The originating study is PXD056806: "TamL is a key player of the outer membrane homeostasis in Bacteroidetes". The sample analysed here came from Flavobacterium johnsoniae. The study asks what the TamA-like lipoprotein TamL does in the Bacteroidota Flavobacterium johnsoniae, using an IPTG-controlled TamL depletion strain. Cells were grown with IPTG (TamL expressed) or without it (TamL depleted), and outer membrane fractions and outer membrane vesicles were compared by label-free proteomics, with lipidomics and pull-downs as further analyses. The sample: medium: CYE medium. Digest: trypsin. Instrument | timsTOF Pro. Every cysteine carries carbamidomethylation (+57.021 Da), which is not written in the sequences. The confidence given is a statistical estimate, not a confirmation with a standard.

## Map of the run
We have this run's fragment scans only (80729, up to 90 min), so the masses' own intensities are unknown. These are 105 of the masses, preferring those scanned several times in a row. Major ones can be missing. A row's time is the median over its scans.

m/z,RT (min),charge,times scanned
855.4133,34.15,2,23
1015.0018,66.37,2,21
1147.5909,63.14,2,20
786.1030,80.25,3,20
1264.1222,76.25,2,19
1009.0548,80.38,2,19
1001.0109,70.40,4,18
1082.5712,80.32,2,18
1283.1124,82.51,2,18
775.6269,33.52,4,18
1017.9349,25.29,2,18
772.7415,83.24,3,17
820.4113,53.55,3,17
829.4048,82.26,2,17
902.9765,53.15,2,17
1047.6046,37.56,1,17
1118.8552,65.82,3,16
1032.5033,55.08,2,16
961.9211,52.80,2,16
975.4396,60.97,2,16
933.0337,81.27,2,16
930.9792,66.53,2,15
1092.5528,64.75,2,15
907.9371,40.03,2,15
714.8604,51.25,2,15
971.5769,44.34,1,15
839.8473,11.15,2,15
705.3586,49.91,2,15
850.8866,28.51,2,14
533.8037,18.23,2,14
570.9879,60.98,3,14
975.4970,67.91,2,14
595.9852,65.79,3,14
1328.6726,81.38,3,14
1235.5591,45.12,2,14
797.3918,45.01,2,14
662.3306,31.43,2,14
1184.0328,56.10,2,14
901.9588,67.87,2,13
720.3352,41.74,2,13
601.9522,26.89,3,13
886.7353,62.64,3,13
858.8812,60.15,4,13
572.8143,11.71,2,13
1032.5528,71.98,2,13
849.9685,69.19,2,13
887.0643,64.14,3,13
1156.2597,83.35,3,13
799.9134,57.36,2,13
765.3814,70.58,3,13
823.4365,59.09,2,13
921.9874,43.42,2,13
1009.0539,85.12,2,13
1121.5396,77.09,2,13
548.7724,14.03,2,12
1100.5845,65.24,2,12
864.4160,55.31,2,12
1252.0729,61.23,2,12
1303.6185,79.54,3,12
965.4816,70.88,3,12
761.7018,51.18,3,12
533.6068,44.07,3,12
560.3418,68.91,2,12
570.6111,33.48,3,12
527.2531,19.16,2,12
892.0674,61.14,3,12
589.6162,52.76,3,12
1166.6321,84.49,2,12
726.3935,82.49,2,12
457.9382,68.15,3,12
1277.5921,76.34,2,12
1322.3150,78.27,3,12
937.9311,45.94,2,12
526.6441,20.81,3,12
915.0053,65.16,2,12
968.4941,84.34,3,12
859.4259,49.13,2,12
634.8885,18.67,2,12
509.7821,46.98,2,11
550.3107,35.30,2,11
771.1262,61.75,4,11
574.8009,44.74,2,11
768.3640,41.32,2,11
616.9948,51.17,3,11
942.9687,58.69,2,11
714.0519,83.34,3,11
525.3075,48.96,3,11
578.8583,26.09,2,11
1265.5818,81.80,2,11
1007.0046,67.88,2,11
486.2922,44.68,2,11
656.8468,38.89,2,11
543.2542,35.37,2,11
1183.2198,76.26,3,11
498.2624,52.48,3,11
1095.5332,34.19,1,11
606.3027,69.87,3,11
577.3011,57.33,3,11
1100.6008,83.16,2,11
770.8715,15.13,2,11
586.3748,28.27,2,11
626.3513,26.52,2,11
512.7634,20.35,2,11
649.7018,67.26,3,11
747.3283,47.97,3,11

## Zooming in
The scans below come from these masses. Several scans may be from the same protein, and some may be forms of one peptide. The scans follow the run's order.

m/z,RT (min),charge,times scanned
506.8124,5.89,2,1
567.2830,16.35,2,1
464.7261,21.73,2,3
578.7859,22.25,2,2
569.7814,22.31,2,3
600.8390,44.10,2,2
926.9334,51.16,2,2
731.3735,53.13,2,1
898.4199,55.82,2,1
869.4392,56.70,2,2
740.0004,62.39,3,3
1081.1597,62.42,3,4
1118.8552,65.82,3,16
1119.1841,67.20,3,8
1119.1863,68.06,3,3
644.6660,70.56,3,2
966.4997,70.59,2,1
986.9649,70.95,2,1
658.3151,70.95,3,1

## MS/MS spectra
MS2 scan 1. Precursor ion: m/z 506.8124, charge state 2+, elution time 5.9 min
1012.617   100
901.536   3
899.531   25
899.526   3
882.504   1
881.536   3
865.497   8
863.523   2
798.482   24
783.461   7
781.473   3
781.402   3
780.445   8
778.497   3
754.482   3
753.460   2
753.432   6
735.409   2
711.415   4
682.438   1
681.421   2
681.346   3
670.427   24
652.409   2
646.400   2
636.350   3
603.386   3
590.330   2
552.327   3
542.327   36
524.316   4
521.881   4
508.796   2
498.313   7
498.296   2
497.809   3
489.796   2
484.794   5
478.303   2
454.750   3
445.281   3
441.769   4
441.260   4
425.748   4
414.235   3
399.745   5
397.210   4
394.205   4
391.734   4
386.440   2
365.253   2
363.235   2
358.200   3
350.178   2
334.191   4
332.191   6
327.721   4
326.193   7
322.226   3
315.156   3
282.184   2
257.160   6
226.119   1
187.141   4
Likeliest peptide: LTQKPIANK (confident, 99%)
Ion assignments: a2 187.141, y3 332.191, y7^2 399.745, y8-H2O^2 441.260, y4 445.281, p-H2O^2 497.809, p-NH3^2 498.296, y5 542.327, y6 670.427, b6 681.421, y7 798.482, y8-H2O 881.536, y8-NH3 882.504, y8 899.531, p 1012.617

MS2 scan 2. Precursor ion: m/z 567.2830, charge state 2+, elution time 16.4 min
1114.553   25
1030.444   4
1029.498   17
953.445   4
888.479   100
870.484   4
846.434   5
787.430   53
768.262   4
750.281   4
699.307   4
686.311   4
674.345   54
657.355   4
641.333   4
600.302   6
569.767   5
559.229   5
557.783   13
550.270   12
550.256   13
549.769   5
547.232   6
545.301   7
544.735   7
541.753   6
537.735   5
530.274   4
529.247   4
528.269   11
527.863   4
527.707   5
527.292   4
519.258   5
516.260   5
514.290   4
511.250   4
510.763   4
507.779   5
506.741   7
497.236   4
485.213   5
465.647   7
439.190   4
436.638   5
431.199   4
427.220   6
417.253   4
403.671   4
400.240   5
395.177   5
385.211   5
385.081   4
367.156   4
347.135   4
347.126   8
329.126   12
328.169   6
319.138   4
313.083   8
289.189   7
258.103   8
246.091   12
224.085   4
Likeliest peptide: NMTIEQQAAK (confident, 99%)
Ion assignments: b2 246.091, y3 289.189, a3 319.138, b3-H2O 329.126, b3 347.135, y7-H2O^2 385.211, y4 417.253, y5-NH3 528.269, y5 545.301, y6 674.345, b6-H2O 699.307, y7 787.430, y8-H2O 870.484, y8 888.479

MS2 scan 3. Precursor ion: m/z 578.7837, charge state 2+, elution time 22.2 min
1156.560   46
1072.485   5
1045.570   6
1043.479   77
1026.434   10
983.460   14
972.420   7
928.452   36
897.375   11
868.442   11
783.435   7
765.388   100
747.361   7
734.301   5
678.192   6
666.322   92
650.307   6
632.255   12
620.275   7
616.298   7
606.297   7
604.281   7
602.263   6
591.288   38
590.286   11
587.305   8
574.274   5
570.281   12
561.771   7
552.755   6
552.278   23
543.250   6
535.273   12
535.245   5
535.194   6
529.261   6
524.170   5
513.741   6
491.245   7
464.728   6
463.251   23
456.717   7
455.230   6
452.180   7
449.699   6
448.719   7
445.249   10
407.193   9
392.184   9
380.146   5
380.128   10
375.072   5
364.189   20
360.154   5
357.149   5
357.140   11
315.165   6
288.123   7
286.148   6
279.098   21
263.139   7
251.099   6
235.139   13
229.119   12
Likeliest peptide: LN(+0.98)YVNQNYK (confident, 99%)
Ion assignments: b2 229.119, int. YV 263.139, int. N(+0.98)Y 279.098, int. NQN 357.149, a3 364.189, b3 392.184, y3-NH3 407.193, a4 463.251, y7^2 464.728, b4 491.245, y4-NH3 535.245, y4 552.278, y5 666.322, y6 765.388, y7 928.452, y8 1043.479, p 1156.560

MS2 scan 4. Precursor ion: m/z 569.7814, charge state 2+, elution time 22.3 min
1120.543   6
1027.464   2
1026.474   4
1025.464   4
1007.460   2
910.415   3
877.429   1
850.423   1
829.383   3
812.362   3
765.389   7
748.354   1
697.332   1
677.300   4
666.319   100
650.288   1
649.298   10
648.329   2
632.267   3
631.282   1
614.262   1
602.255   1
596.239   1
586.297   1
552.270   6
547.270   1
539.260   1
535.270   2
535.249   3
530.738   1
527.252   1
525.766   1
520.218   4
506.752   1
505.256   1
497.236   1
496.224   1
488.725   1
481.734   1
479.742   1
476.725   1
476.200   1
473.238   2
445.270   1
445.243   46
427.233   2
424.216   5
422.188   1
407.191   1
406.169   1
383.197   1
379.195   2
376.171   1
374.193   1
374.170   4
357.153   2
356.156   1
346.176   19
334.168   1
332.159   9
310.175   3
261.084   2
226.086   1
Compared with scan 3, this peptide measures about 18.00 Da lighter. The peaks in common include scan 3's y5 and y6. Moved by the same mass: that scan's b3 to 374.170, b4 to 473.238, y8 to 1025.464.
Likeliest peptide: LN(-17.03)YVNQNYK (likely, 75%)
Ion assignments: int. N(-17.03)Y 261.084, y2 310.175, a3 346.176, b3-H2O 356.156, int. NQN 357.153, b3 374.170, y6^2 383.197, int. QNY 406.169, y3-NH3 407.191, y3 424.216, a4 445.243, b4 473.238, y4-NH3 535.249, y5-NH3 649.298, y5 666.319, b6-H2O 697.332, y6-NH3 748.354, y6 765.389, b7-NH3 812.362, b7 829.383, y8 1025.464, y8 M+1 1026.474

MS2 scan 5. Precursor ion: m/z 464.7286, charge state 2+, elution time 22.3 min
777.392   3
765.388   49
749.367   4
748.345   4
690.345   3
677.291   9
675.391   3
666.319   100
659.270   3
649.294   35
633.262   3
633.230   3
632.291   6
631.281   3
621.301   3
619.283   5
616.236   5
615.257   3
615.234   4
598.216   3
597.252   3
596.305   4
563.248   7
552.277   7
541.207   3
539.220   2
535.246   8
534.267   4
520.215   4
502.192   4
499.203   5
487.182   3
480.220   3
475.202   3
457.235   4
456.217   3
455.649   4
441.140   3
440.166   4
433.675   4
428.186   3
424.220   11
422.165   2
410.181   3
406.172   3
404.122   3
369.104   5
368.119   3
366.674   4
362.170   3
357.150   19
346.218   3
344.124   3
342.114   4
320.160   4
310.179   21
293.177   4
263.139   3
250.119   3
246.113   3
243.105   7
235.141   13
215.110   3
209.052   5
Compared with scan 3, the neutral mass is about 228.11 Da lighter. Recurring here: that scan's y4, y5 and y6. Shifted by that mass: scan 3's b4 to 263.139 (b2 here).
Likeliest peptide: YVNQNYK (confident, 99%)
Ion assignments: a2 235.141, b2 263.139, y2 310.179, int. NQN 357.150, int. QNY 406.172, y3 424.220, p-NH3^2 456.217, int. NQNY 520.215, y4-H2O 534.267, y4-NH3 535.246, y4 552.277, b5 619.283, y5-NH3 649.294, y5 666.319, y6 765.388

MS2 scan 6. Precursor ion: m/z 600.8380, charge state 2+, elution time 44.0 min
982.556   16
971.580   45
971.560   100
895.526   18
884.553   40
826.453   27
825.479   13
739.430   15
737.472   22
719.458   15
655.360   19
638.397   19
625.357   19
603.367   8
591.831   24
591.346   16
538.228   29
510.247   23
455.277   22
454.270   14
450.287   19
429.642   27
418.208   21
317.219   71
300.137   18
Likeliest peptide: TQSFVAIHGLK (confident, 99%)
Ion assignments: y3 317.219, y4 454.270, p-H2O^2 591.831, y6 638.397, y7 737.472, y8 884.553, y9 971.560

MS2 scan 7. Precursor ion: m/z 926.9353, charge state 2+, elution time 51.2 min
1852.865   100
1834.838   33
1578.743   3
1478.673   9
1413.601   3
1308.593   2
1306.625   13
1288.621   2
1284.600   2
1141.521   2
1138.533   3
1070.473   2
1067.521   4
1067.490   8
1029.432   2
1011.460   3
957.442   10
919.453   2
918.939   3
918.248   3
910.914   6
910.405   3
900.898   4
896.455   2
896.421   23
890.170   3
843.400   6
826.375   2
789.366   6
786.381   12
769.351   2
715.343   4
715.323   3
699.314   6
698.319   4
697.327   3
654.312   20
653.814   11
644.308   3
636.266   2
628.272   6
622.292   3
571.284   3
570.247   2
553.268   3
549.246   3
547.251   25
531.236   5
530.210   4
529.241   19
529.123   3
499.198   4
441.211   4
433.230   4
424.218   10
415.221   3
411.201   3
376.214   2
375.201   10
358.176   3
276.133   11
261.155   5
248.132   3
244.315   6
Likeliest peptide: QFVGDPAAGNPNNFYGGK (confident, 99%)
Ion assignments: y3 261.155, b2 276.133, b3-NH3 358.176, b3 375.201, int. PAAGN 411.201, y4 424.218, b5-H2O 529.241, b5 547.251, y5 571.284, b6 644.308, y13^2 653.814, b7-H2O 697.327, b7-NH3 698.319, b7 715.343, b8-NH3 769.351, b8 786.381, y16^2 789.366, b9-NH3 826.375, b9 843.400, y8 896.421, b10 957.442, y10 1067.490, y11 1138.533, y13 1306.625, y15 1478.673, p 1852.865

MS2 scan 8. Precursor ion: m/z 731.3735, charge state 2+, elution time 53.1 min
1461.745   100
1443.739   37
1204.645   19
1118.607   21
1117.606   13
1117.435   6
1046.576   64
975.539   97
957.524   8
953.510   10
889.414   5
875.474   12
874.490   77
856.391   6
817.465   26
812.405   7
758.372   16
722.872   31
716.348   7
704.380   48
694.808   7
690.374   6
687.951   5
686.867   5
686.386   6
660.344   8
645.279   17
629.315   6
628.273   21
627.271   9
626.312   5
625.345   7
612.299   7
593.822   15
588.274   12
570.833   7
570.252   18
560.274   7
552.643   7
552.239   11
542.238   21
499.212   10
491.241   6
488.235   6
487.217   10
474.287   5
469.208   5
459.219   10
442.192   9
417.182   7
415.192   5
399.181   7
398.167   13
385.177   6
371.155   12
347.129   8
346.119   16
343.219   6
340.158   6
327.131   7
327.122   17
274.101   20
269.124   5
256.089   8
Likeliest peptide: AGESAATGITEDLVK (confident, 99%)
Ion assignments: b4-H2O 327.131, b5-H2O 398.167, a6 459.219, b6-H2O 469.208, y4 474.287, b6 487.217, b7-H2O 570.252, b7 588.274, y12-H2O^2 593.822, b8-H2O 627.271, b8 645.279, y6 704.380, p-NH3^2 722.872, b9 758.372, y7 817.465, y8 874.490, y9-H2O 957.524, y9 975.539, y10 1046.576, y11 1117.606, y12 1204.645, p 1461.745

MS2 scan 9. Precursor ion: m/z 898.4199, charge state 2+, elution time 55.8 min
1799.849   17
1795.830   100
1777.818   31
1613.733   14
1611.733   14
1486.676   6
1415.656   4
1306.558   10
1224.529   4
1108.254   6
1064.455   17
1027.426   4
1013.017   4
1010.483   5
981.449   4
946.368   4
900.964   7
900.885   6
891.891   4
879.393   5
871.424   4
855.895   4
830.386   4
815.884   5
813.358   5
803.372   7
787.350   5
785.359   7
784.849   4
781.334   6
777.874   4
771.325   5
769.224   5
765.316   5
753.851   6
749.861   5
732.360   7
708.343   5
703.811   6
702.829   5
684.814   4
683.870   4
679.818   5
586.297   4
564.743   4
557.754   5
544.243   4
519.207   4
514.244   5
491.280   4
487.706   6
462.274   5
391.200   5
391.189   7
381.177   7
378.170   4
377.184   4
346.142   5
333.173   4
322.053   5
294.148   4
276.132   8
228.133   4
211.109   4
Likeliest peptide: LNYVNQNYKDYSQF (confident, 99%)
Ion assignments: b2-NH3 211.109, b2 228.133, y2-H2O 276.132, y2 294.148, int. NYV 377.184, y3 381.177, b3 391.200, y4 544.243, b5-H2O 586.297, b11^2 708.343, b6 732.360, y12^2 784.849, y6 787.350, b13^2 815.884, y8 1064.455, y10 1306.558, b11 1415.656, b13-NH3 1613.733, p 1795.830

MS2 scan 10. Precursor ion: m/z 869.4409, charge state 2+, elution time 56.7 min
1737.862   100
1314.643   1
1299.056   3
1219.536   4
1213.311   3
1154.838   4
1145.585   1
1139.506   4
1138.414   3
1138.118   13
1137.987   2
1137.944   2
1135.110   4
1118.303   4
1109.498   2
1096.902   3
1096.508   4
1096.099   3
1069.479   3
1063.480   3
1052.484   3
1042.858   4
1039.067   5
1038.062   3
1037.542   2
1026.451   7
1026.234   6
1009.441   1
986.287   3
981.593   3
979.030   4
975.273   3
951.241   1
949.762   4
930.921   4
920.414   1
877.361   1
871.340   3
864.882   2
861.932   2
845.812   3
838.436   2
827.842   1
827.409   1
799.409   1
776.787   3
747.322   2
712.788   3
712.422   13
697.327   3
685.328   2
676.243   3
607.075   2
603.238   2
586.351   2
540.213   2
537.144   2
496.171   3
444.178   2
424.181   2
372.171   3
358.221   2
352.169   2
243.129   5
Likeliest peptide: LEEVKIPENFDYNK (probable, 90%)
Ion assignments: b2 243.129, b3 372.171, b6 712.422, y8-NH3 1009.441, y8 1026.451, y9 1139.506, b11 1314.643

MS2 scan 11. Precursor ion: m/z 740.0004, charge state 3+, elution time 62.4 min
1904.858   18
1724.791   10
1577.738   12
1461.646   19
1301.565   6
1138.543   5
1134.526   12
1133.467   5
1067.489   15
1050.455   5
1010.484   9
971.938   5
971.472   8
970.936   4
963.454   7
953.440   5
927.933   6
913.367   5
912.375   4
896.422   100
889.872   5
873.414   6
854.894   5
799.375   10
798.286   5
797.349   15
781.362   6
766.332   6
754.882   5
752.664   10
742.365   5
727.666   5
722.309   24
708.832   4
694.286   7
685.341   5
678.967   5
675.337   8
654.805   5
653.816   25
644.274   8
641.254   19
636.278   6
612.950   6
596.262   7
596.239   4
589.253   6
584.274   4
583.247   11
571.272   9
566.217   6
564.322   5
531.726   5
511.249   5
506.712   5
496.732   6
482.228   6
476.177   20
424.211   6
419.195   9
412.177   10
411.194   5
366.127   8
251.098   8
Relative to scan 7, the neutral mass is about 365.12 Da heavier. The peaks in common include that scan's y4, y8, y10, y11 and y13^2. Moved by the same mass: scan 7's b2 to 641.254 (b5 here), b5 to 912.375 (b8 here).
Likeliest peptide: DYSQFVGDPAAGNPNNFYGGK (confident, 99%)
Ion assignments: a2 251.098, b3 366.127, int. FVGD 419.195, y4 424.211, b4-H2O 476.177, int. PNNFY 636.278, b5 641.254, y13^2 653.816, y6 685.341, b6-H2O 722.309, b7 797.349, y7 799.375, y8 896.422, b8 912.375, y9 1010.484, y10-NH3 1050.455, y10 1067.489, y11 1138.543, y15-NH3 1461.646, y16 1577.738, y17 1724.791

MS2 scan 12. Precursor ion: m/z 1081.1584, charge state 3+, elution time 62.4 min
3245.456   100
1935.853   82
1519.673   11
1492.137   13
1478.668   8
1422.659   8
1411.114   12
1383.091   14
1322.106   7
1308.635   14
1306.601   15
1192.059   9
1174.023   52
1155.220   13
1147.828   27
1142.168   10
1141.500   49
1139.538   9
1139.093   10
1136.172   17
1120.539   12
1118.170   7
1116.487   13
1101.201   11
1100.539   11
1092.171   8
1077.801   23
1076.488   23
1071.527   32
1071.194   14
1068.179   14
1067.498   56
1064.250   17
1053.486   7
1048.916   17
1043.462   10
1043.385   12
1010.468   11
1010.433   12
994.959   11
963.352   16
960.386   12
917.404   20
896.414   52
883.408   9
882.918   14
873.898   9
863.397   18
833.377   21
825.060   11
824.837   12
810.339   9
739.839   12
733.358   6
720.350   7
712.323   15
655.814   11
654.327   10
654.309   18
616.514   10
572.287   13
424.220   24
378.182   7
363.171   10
Relative to scan 11, the neutral mass is about 1023.47 Da heavier. The peaks in common include scan 11's y4, y9 and y10. Shifted by that mass: that scan's b8 to 1935.853 (b16 here).
Likeliest peptide: NYVNQNYKDYSQFVGDPAAGNPNNFYGGK (probable, 90%)
Ion assignments: y4 424.220, y15^2 739.839, b14-NH3^2 873.898, y9 1010.468, b18-H2O^2 1043.462, y10 1067.498, y15 1478.668, b27^2 1519.673, b16 1935.853

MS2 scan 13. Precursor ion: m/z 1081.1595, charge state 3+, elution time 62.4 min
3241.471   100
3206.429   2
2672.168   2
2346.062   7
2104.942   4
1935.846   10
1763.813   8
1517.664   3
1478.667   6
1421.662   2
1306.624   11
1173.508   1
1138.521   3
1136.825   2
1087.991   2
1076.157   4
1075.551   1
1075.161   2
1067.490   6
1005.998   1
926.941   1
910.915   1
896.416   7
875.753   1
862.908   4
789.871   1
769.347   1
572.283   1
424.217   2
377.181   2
Same precursor as scan 12 and at about the same time. Shared peaks include that scan's b16, y4, y10 and y15.
Likeliest peptide: NYVNQNYKDYSQFVGDPAAGNPNNFYGGK (probable, 90%)
Ion assignments: b3 377.181, y4 424.217, y17^2 862.908, y8 896.416, b15^2 910.915, y18^2 926.941, y10 1067.490, p-H2O^3 1075.161, b19^2 1087.991, y11 1138.521, b21^2 1173.508, y13 1306.624, y14 1421.662, y15 1478.667, b12 1517.664, b14 1763.813, b16 1935.846, b21 2346.062, p 3241.471

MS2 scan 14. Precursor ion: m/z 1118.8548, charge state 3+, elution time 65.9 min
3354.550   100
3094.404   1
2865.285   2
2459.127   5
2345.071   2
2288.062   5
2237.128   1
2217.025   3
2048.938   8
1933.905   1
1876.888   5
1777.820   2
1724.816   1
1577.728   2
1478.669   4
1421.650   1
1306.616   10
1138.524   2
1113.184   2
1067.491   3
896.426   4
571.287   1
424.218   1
Relative to scan 13, this peptide measures about 113.09 Da heavier. Recurring here: that scan's y4, y8, y10, y11, y13, y14 and y15. Moved by the same mass: scan 13's b14 to 1876.888 (b15 here), b16 to 2048.938 (b17 here), b21 to 2459.127 (b22 here).
Likeliest peptide: LNYVNQNYKDYSQFVGDPAAGNPNNFYGGK (probable, 90%)
Ion assignments: y4 424.218, y5 571.287, y8 896.426, y10 1067.491, p-NH3^3 1113.184, y11 1138.524, y13 1306.616, y14 1421.650, y15 1478.669, y16 1577.728, y17 1724.816, b14 1777.820, b15 1876.888, b16 1933.905, b17 2048.938, b19 2217.025, b20 2288.062, b21 2345.071, b22 2459.127, y26 2865.285, b27 3094.404, p 3354.550

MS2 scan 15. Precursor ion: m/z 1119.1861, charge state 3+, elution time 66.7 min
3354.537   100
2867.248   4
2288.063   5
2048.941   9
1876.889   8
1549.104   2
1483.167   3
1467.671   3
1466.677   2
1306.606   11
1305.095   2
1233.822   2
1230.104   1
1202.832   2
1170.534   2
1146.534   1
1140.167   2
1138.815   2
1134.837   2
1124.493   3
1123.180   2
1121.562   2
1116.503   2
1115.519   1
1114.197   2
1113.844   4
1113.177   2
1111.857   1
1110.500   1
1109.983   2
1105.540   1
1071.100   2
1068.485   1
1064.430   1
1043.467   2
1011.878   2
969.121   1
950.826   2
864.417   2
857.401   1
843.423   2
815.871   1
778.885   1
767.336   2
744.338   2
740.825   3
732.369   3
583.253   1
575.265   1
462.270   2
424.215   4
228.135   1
Likeliest peptide: LNYVNQNYKDYSQFVGDPAAGNPNNFYGGK as its M+1 isotope (unlikely, 20%) / LNYVNQNYKDYSQFVGDPAAGNPN(+0.98)NFYGGK (unlikely, 15%) / LNYVNQNYKDYSQFVGDPAAGNPNN(+0.98)FYGGK (unlikely, 15%) / LNYVNQNYKDYSQFVGDPAAGN(+0.98)PNNFYGGK (unlikely, 10%)
Ion assignments for the leading candidate: b2 228.135, y4 424.215, b6 732.369, b13^2 815.871, y20-NH3^2 1043.467, p-NH3^3 1113.177, y13 1306.606, b15 1876.889, b17 2048.941, b20 2288.063, p 3354.537

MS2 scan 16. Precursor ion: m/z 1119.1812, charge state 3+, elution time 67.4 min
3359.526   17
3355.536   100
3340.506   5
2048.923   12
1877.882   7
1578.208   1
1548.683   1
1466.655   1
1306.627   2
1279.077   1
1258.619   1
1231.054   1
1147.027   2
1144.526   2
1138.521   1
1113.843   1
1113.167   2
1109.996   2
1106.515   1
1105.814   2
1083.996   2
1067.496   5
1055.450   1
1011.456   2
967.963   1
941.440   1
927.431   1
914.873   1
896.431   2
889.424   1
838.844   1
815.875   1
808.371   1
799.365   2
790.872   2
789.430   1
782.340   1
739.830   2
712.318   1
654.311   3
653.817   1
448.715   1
Likeliest peptide: LNYVNQNYKDYSQ(+0.98)FVGDPAAGNPNNFYGGK (possible, 40%) / LNYVNQNYKDYSQFVGDPAAGNPNNFYGGK as its M+1 isotope (unlikely, 5%)
Ion assignments for the leading candidate: y8^2 448.715, y13^2 653.817, y15^2 739.830, y7-NH3 782.340, y7 799.365, y8 896.431, y18^2 927.431, b16^2 967.963, y10 1067.496, y21^2 1109.996, p-H2O^3 1113.167, y11 1138.521, b23^2 1279.077, y13 1306.627, b26^2 1466.655, b15 1877.882, p 3355.536

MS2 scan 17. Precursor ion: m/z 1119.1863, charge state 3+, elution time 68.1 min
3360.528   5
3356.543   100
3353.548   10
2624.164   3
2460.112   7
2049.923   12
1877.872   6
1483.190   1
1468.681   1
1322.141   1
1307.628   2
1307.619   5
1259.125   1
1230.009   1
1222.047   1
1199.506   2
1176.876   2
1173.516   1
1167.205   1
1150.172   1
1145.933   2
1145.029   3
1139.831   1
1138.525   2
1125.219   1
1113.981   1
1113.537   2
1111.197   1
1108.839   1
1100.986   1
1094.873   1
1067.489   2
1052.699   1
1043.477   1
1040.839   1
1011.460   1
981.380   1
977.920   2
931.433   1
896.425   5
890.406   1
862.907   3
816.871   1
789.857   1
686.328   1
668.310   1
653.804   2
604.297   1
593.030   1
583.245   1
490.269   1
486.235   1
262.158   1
Likeliest peptide: LNYVNQN(+0.98)YKDYSQFVGDPAAGNPNNFYGGK (unlikely, 35%) / LNYVNQNYKDYSQ(+0.98)FVGDPAAGNPNNFYGGK (unlikely, 25%) / LNYVN(+0.98)QNYKDYSQFVGDPAAGNPNNFYGGK (unlikely, 15%) / LNYVNQ(+0.98)NYKDYSQFVGDPAAGNPNNFYGGK (unlikely, 10%)
Ion assignments for the leading candidate: b4 490.269, y13^2 653.804, y6-NH3 668.310, y17^2 862.907, y8 896.425, y20-NH3^2 1043.477, y10 1067.489, b19-NH3^2 1100.986, y11 1138.525, b20^2 1145.029, b22-NH3^2 1222.047, y27^2 1483.190, b15 1877.872, b17 2049.923, b22 2460.112, y24 2624.164

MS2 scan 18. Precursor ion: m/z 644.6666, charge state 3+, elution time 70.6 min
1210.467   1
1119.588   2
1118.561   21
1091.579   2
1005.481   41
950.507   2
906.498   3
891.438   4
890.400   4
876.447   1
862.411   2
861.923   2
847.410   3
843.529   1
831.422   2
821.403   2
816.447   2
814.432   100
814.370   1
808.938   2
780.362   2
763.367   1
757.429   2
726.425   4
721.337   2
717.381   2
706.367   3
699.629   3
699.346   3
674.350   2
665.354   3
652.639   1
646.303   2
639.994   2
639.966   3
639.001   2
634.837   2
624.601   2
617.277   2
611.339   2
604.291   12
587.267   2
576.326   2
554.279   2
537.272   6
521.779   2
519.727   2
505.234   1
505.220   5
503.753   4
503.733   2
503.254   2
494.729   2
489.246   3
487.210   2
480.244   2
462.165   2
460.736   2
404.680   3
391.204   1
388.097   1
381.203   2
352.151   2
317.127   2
Likeliest peptide: NAMKEFGIGGIPIVDENK (probable, 90%)
Ion assignments: b3 317.127, y4-H2O 487.210, b10-NH3^2 494.729, b10^2 503.254, y4 505.220, int. PIVDE 554.279, y5-NH3 587.267, y5 604.291, p-NH3^3 639.001, y6 717.381, b6 721.337, y7 814.432, b8 891.438, b10 1005.481, b11 1118.561

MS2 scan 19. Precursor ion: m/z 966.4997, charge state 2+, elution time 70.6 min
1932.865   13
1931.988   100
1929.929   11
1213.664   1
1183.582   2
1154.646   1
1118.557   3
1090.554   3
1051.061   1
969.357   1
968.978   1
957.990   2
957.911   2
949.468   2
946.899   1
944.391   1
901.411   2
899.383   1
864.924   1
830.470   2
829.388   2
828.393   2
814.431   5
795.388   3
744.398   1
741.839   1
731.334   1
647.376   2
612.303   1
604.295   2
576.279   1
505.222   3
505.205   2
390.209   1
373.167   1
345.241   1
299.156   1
Same neutral mass as scan 18, at another charge and at about the same time. Shared peaks include that scan's b11, y4, y5 and y7.
Likeliest peptide: NAMKEFGIGGIPIVDENK (probable, 90%)
Ion assignments: y3-NH3 373.167, y4 505.222, y5 604.295, y14^2 744.398, y7 814.431, p-NH3^2 957.990, b11 1118.557, y11 1154.646, p 1931.988

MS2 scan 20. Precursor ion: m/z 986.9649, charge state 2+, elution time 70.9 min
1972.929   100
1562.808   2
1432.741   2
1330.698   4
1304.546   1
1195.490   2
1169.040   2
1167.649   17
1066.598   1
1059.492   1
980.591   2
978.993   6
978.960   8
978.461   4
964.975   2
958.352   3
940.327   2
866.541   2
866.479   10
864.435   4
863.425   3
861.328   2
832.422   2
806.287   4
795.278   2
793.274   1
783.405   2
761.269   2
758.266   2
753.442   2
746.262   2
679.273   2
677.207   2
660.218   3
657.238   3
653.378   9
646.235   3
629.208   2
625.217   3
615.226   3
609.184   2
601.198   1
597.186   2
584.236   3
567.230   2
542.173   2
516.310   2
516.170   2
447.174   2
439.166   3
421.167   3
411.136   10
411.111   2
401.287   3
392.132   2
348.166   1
Likeliest peptide: SCYMTYTSLNVHDILR (confident, 99%)
Ion assignments: y3 401.287, b3 411.136, y4 516.310, b4 542.173, b5-H2O 625.217, y5 653.378, b6 806.287, y14^2 863.425, y7 866.479, p-NH3^2 978.461, p-NH3^2 M+1 978.960, y9 1066.598, y10 1167.649, y11 1330.698, y13 1562.808, p 1972.929

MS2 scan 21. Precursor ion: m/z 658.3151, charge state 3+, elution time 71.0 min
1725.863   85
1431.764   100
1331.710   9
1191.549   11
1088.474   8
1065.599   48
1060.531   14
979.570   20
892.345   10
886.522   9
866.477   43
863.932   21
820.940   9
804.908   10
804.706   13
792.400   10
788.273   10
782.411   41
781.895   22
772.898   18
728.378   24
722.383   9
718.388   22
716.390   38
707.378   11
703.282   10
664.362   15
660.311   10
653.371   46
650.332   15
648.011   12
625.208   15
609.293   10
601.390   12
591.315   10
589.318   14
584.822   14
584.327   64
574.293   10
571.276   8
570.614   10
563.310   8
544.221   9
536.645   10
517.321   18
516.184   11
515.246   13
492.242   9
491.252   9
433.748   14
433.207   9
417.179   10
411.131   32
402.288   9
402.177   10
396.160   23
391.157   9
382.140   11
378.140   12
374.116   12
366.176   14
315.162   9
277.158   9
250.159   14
The same neutral mass as scan 20, at another charge and at about the same time. The peaks in common include scan 20's b3, y5 and y7.
Likeliest peptide: SCYMTYTSLNVHDILR (probable, 90%)
Ion assignments: int. HDI 366.176, int. YMT 396.160, b3 411.131, y7^2 433.748, y10^2 584.327, b5-H2O 625.208, y5 653.371, y12-H2O^2 707.378, y12^2 716.390, y13-H2O^2 772.898, y13^2 781.895, b6-H2O 788.273, y7 866.477, y8 979.570, y12 1431.764, y14 1725.863

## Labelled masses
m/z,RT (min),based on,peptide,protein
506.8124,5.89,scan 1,LTQKPIANK,guaB
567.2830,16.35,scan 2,NMTIEQQAAK,guaB
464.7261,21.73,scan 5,YVNQNYK,Porin (A5FJ03)
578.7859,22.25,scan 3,LN(+0.98)YVNQNYK,Porin (A5FJ03)
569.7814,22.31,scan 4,LN(-17.03)YVNQNYK (uncertain),"Porin (A5FJ03), if the peptide is right"
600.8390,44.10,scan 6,TQSFVAIHGLK,Protein involved in gliding motility SprE (A0A1M5HKA0)
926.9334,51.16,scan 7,QFVGDPAAGNPNNFYGGK,Porin (A5FJ03)
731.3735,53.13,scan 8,AGESAATGITEDLVK,mnmG
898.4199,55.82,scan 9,LNYVNQNYKDYSQF,Porin (A5FJ03)
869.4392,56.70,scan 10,LEEVKIPENFDYNK,mnmG
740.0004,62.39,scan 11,DYSQFVGDPAAGNPNNFYGGK,Porin (A5FJ03)
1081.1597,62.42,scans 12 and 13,NYVNQNYKDYSQFVGDPAAGNPNNFYGGK,Porin (A5FJ03)
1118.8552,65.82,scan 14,LNYVNQNYKDYSQFVGDPAAGNPNNFYGGK,Porin (A5FJ03)
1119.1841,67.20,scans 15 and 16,LNYVNQNYKDYSQ(+0.98)FVGDPAAGNPNNFYGGK (only a guess),"Porin (A5FJ03), if the peptide is right"
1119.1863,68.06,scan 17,LNYVNQN(+0.98)YKDYSQFVGDPAAGNPNNFYGGK (site uncertain),Porin (A5FJ03)
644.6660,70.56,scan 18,NAMKEFGIGGIPIVDENK,guaB
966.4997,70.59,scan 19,NAMKEFGIGGIPIVDENK,guaB
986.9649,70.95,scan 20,SCYMTYTSLNVHDILR,mnmG
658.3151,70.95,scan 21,SCYMTYTSLNVHDILR,mnmG

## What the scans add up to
- Scans 1, 2, 18 and 19: 3 peptides of Inosine-5'-monophosphate dehydrogenase (guaB, A0A1M7C5P0). These scans cover residues 77-86, 115-132 and 207-215 of its 490 residues.
- Scans 3, 5, 7, 9, 11, 12, 13, 14 and 17: 7 peptides of Porin (Fjoh_1779, A5FJ03). These scans cover residues 442-471 of its 483 residues. Scans 4, 15 and 16 may belong here too.
- Scans 8, 10, 20 and 21: 3 peptides of tRNA uridine 5-carboxymethylaminomethyl modification enzyme MnmG (mnmG, A5FL86). These scans cover residues 174-188, 240-255 and 567-580 of its 623 residues.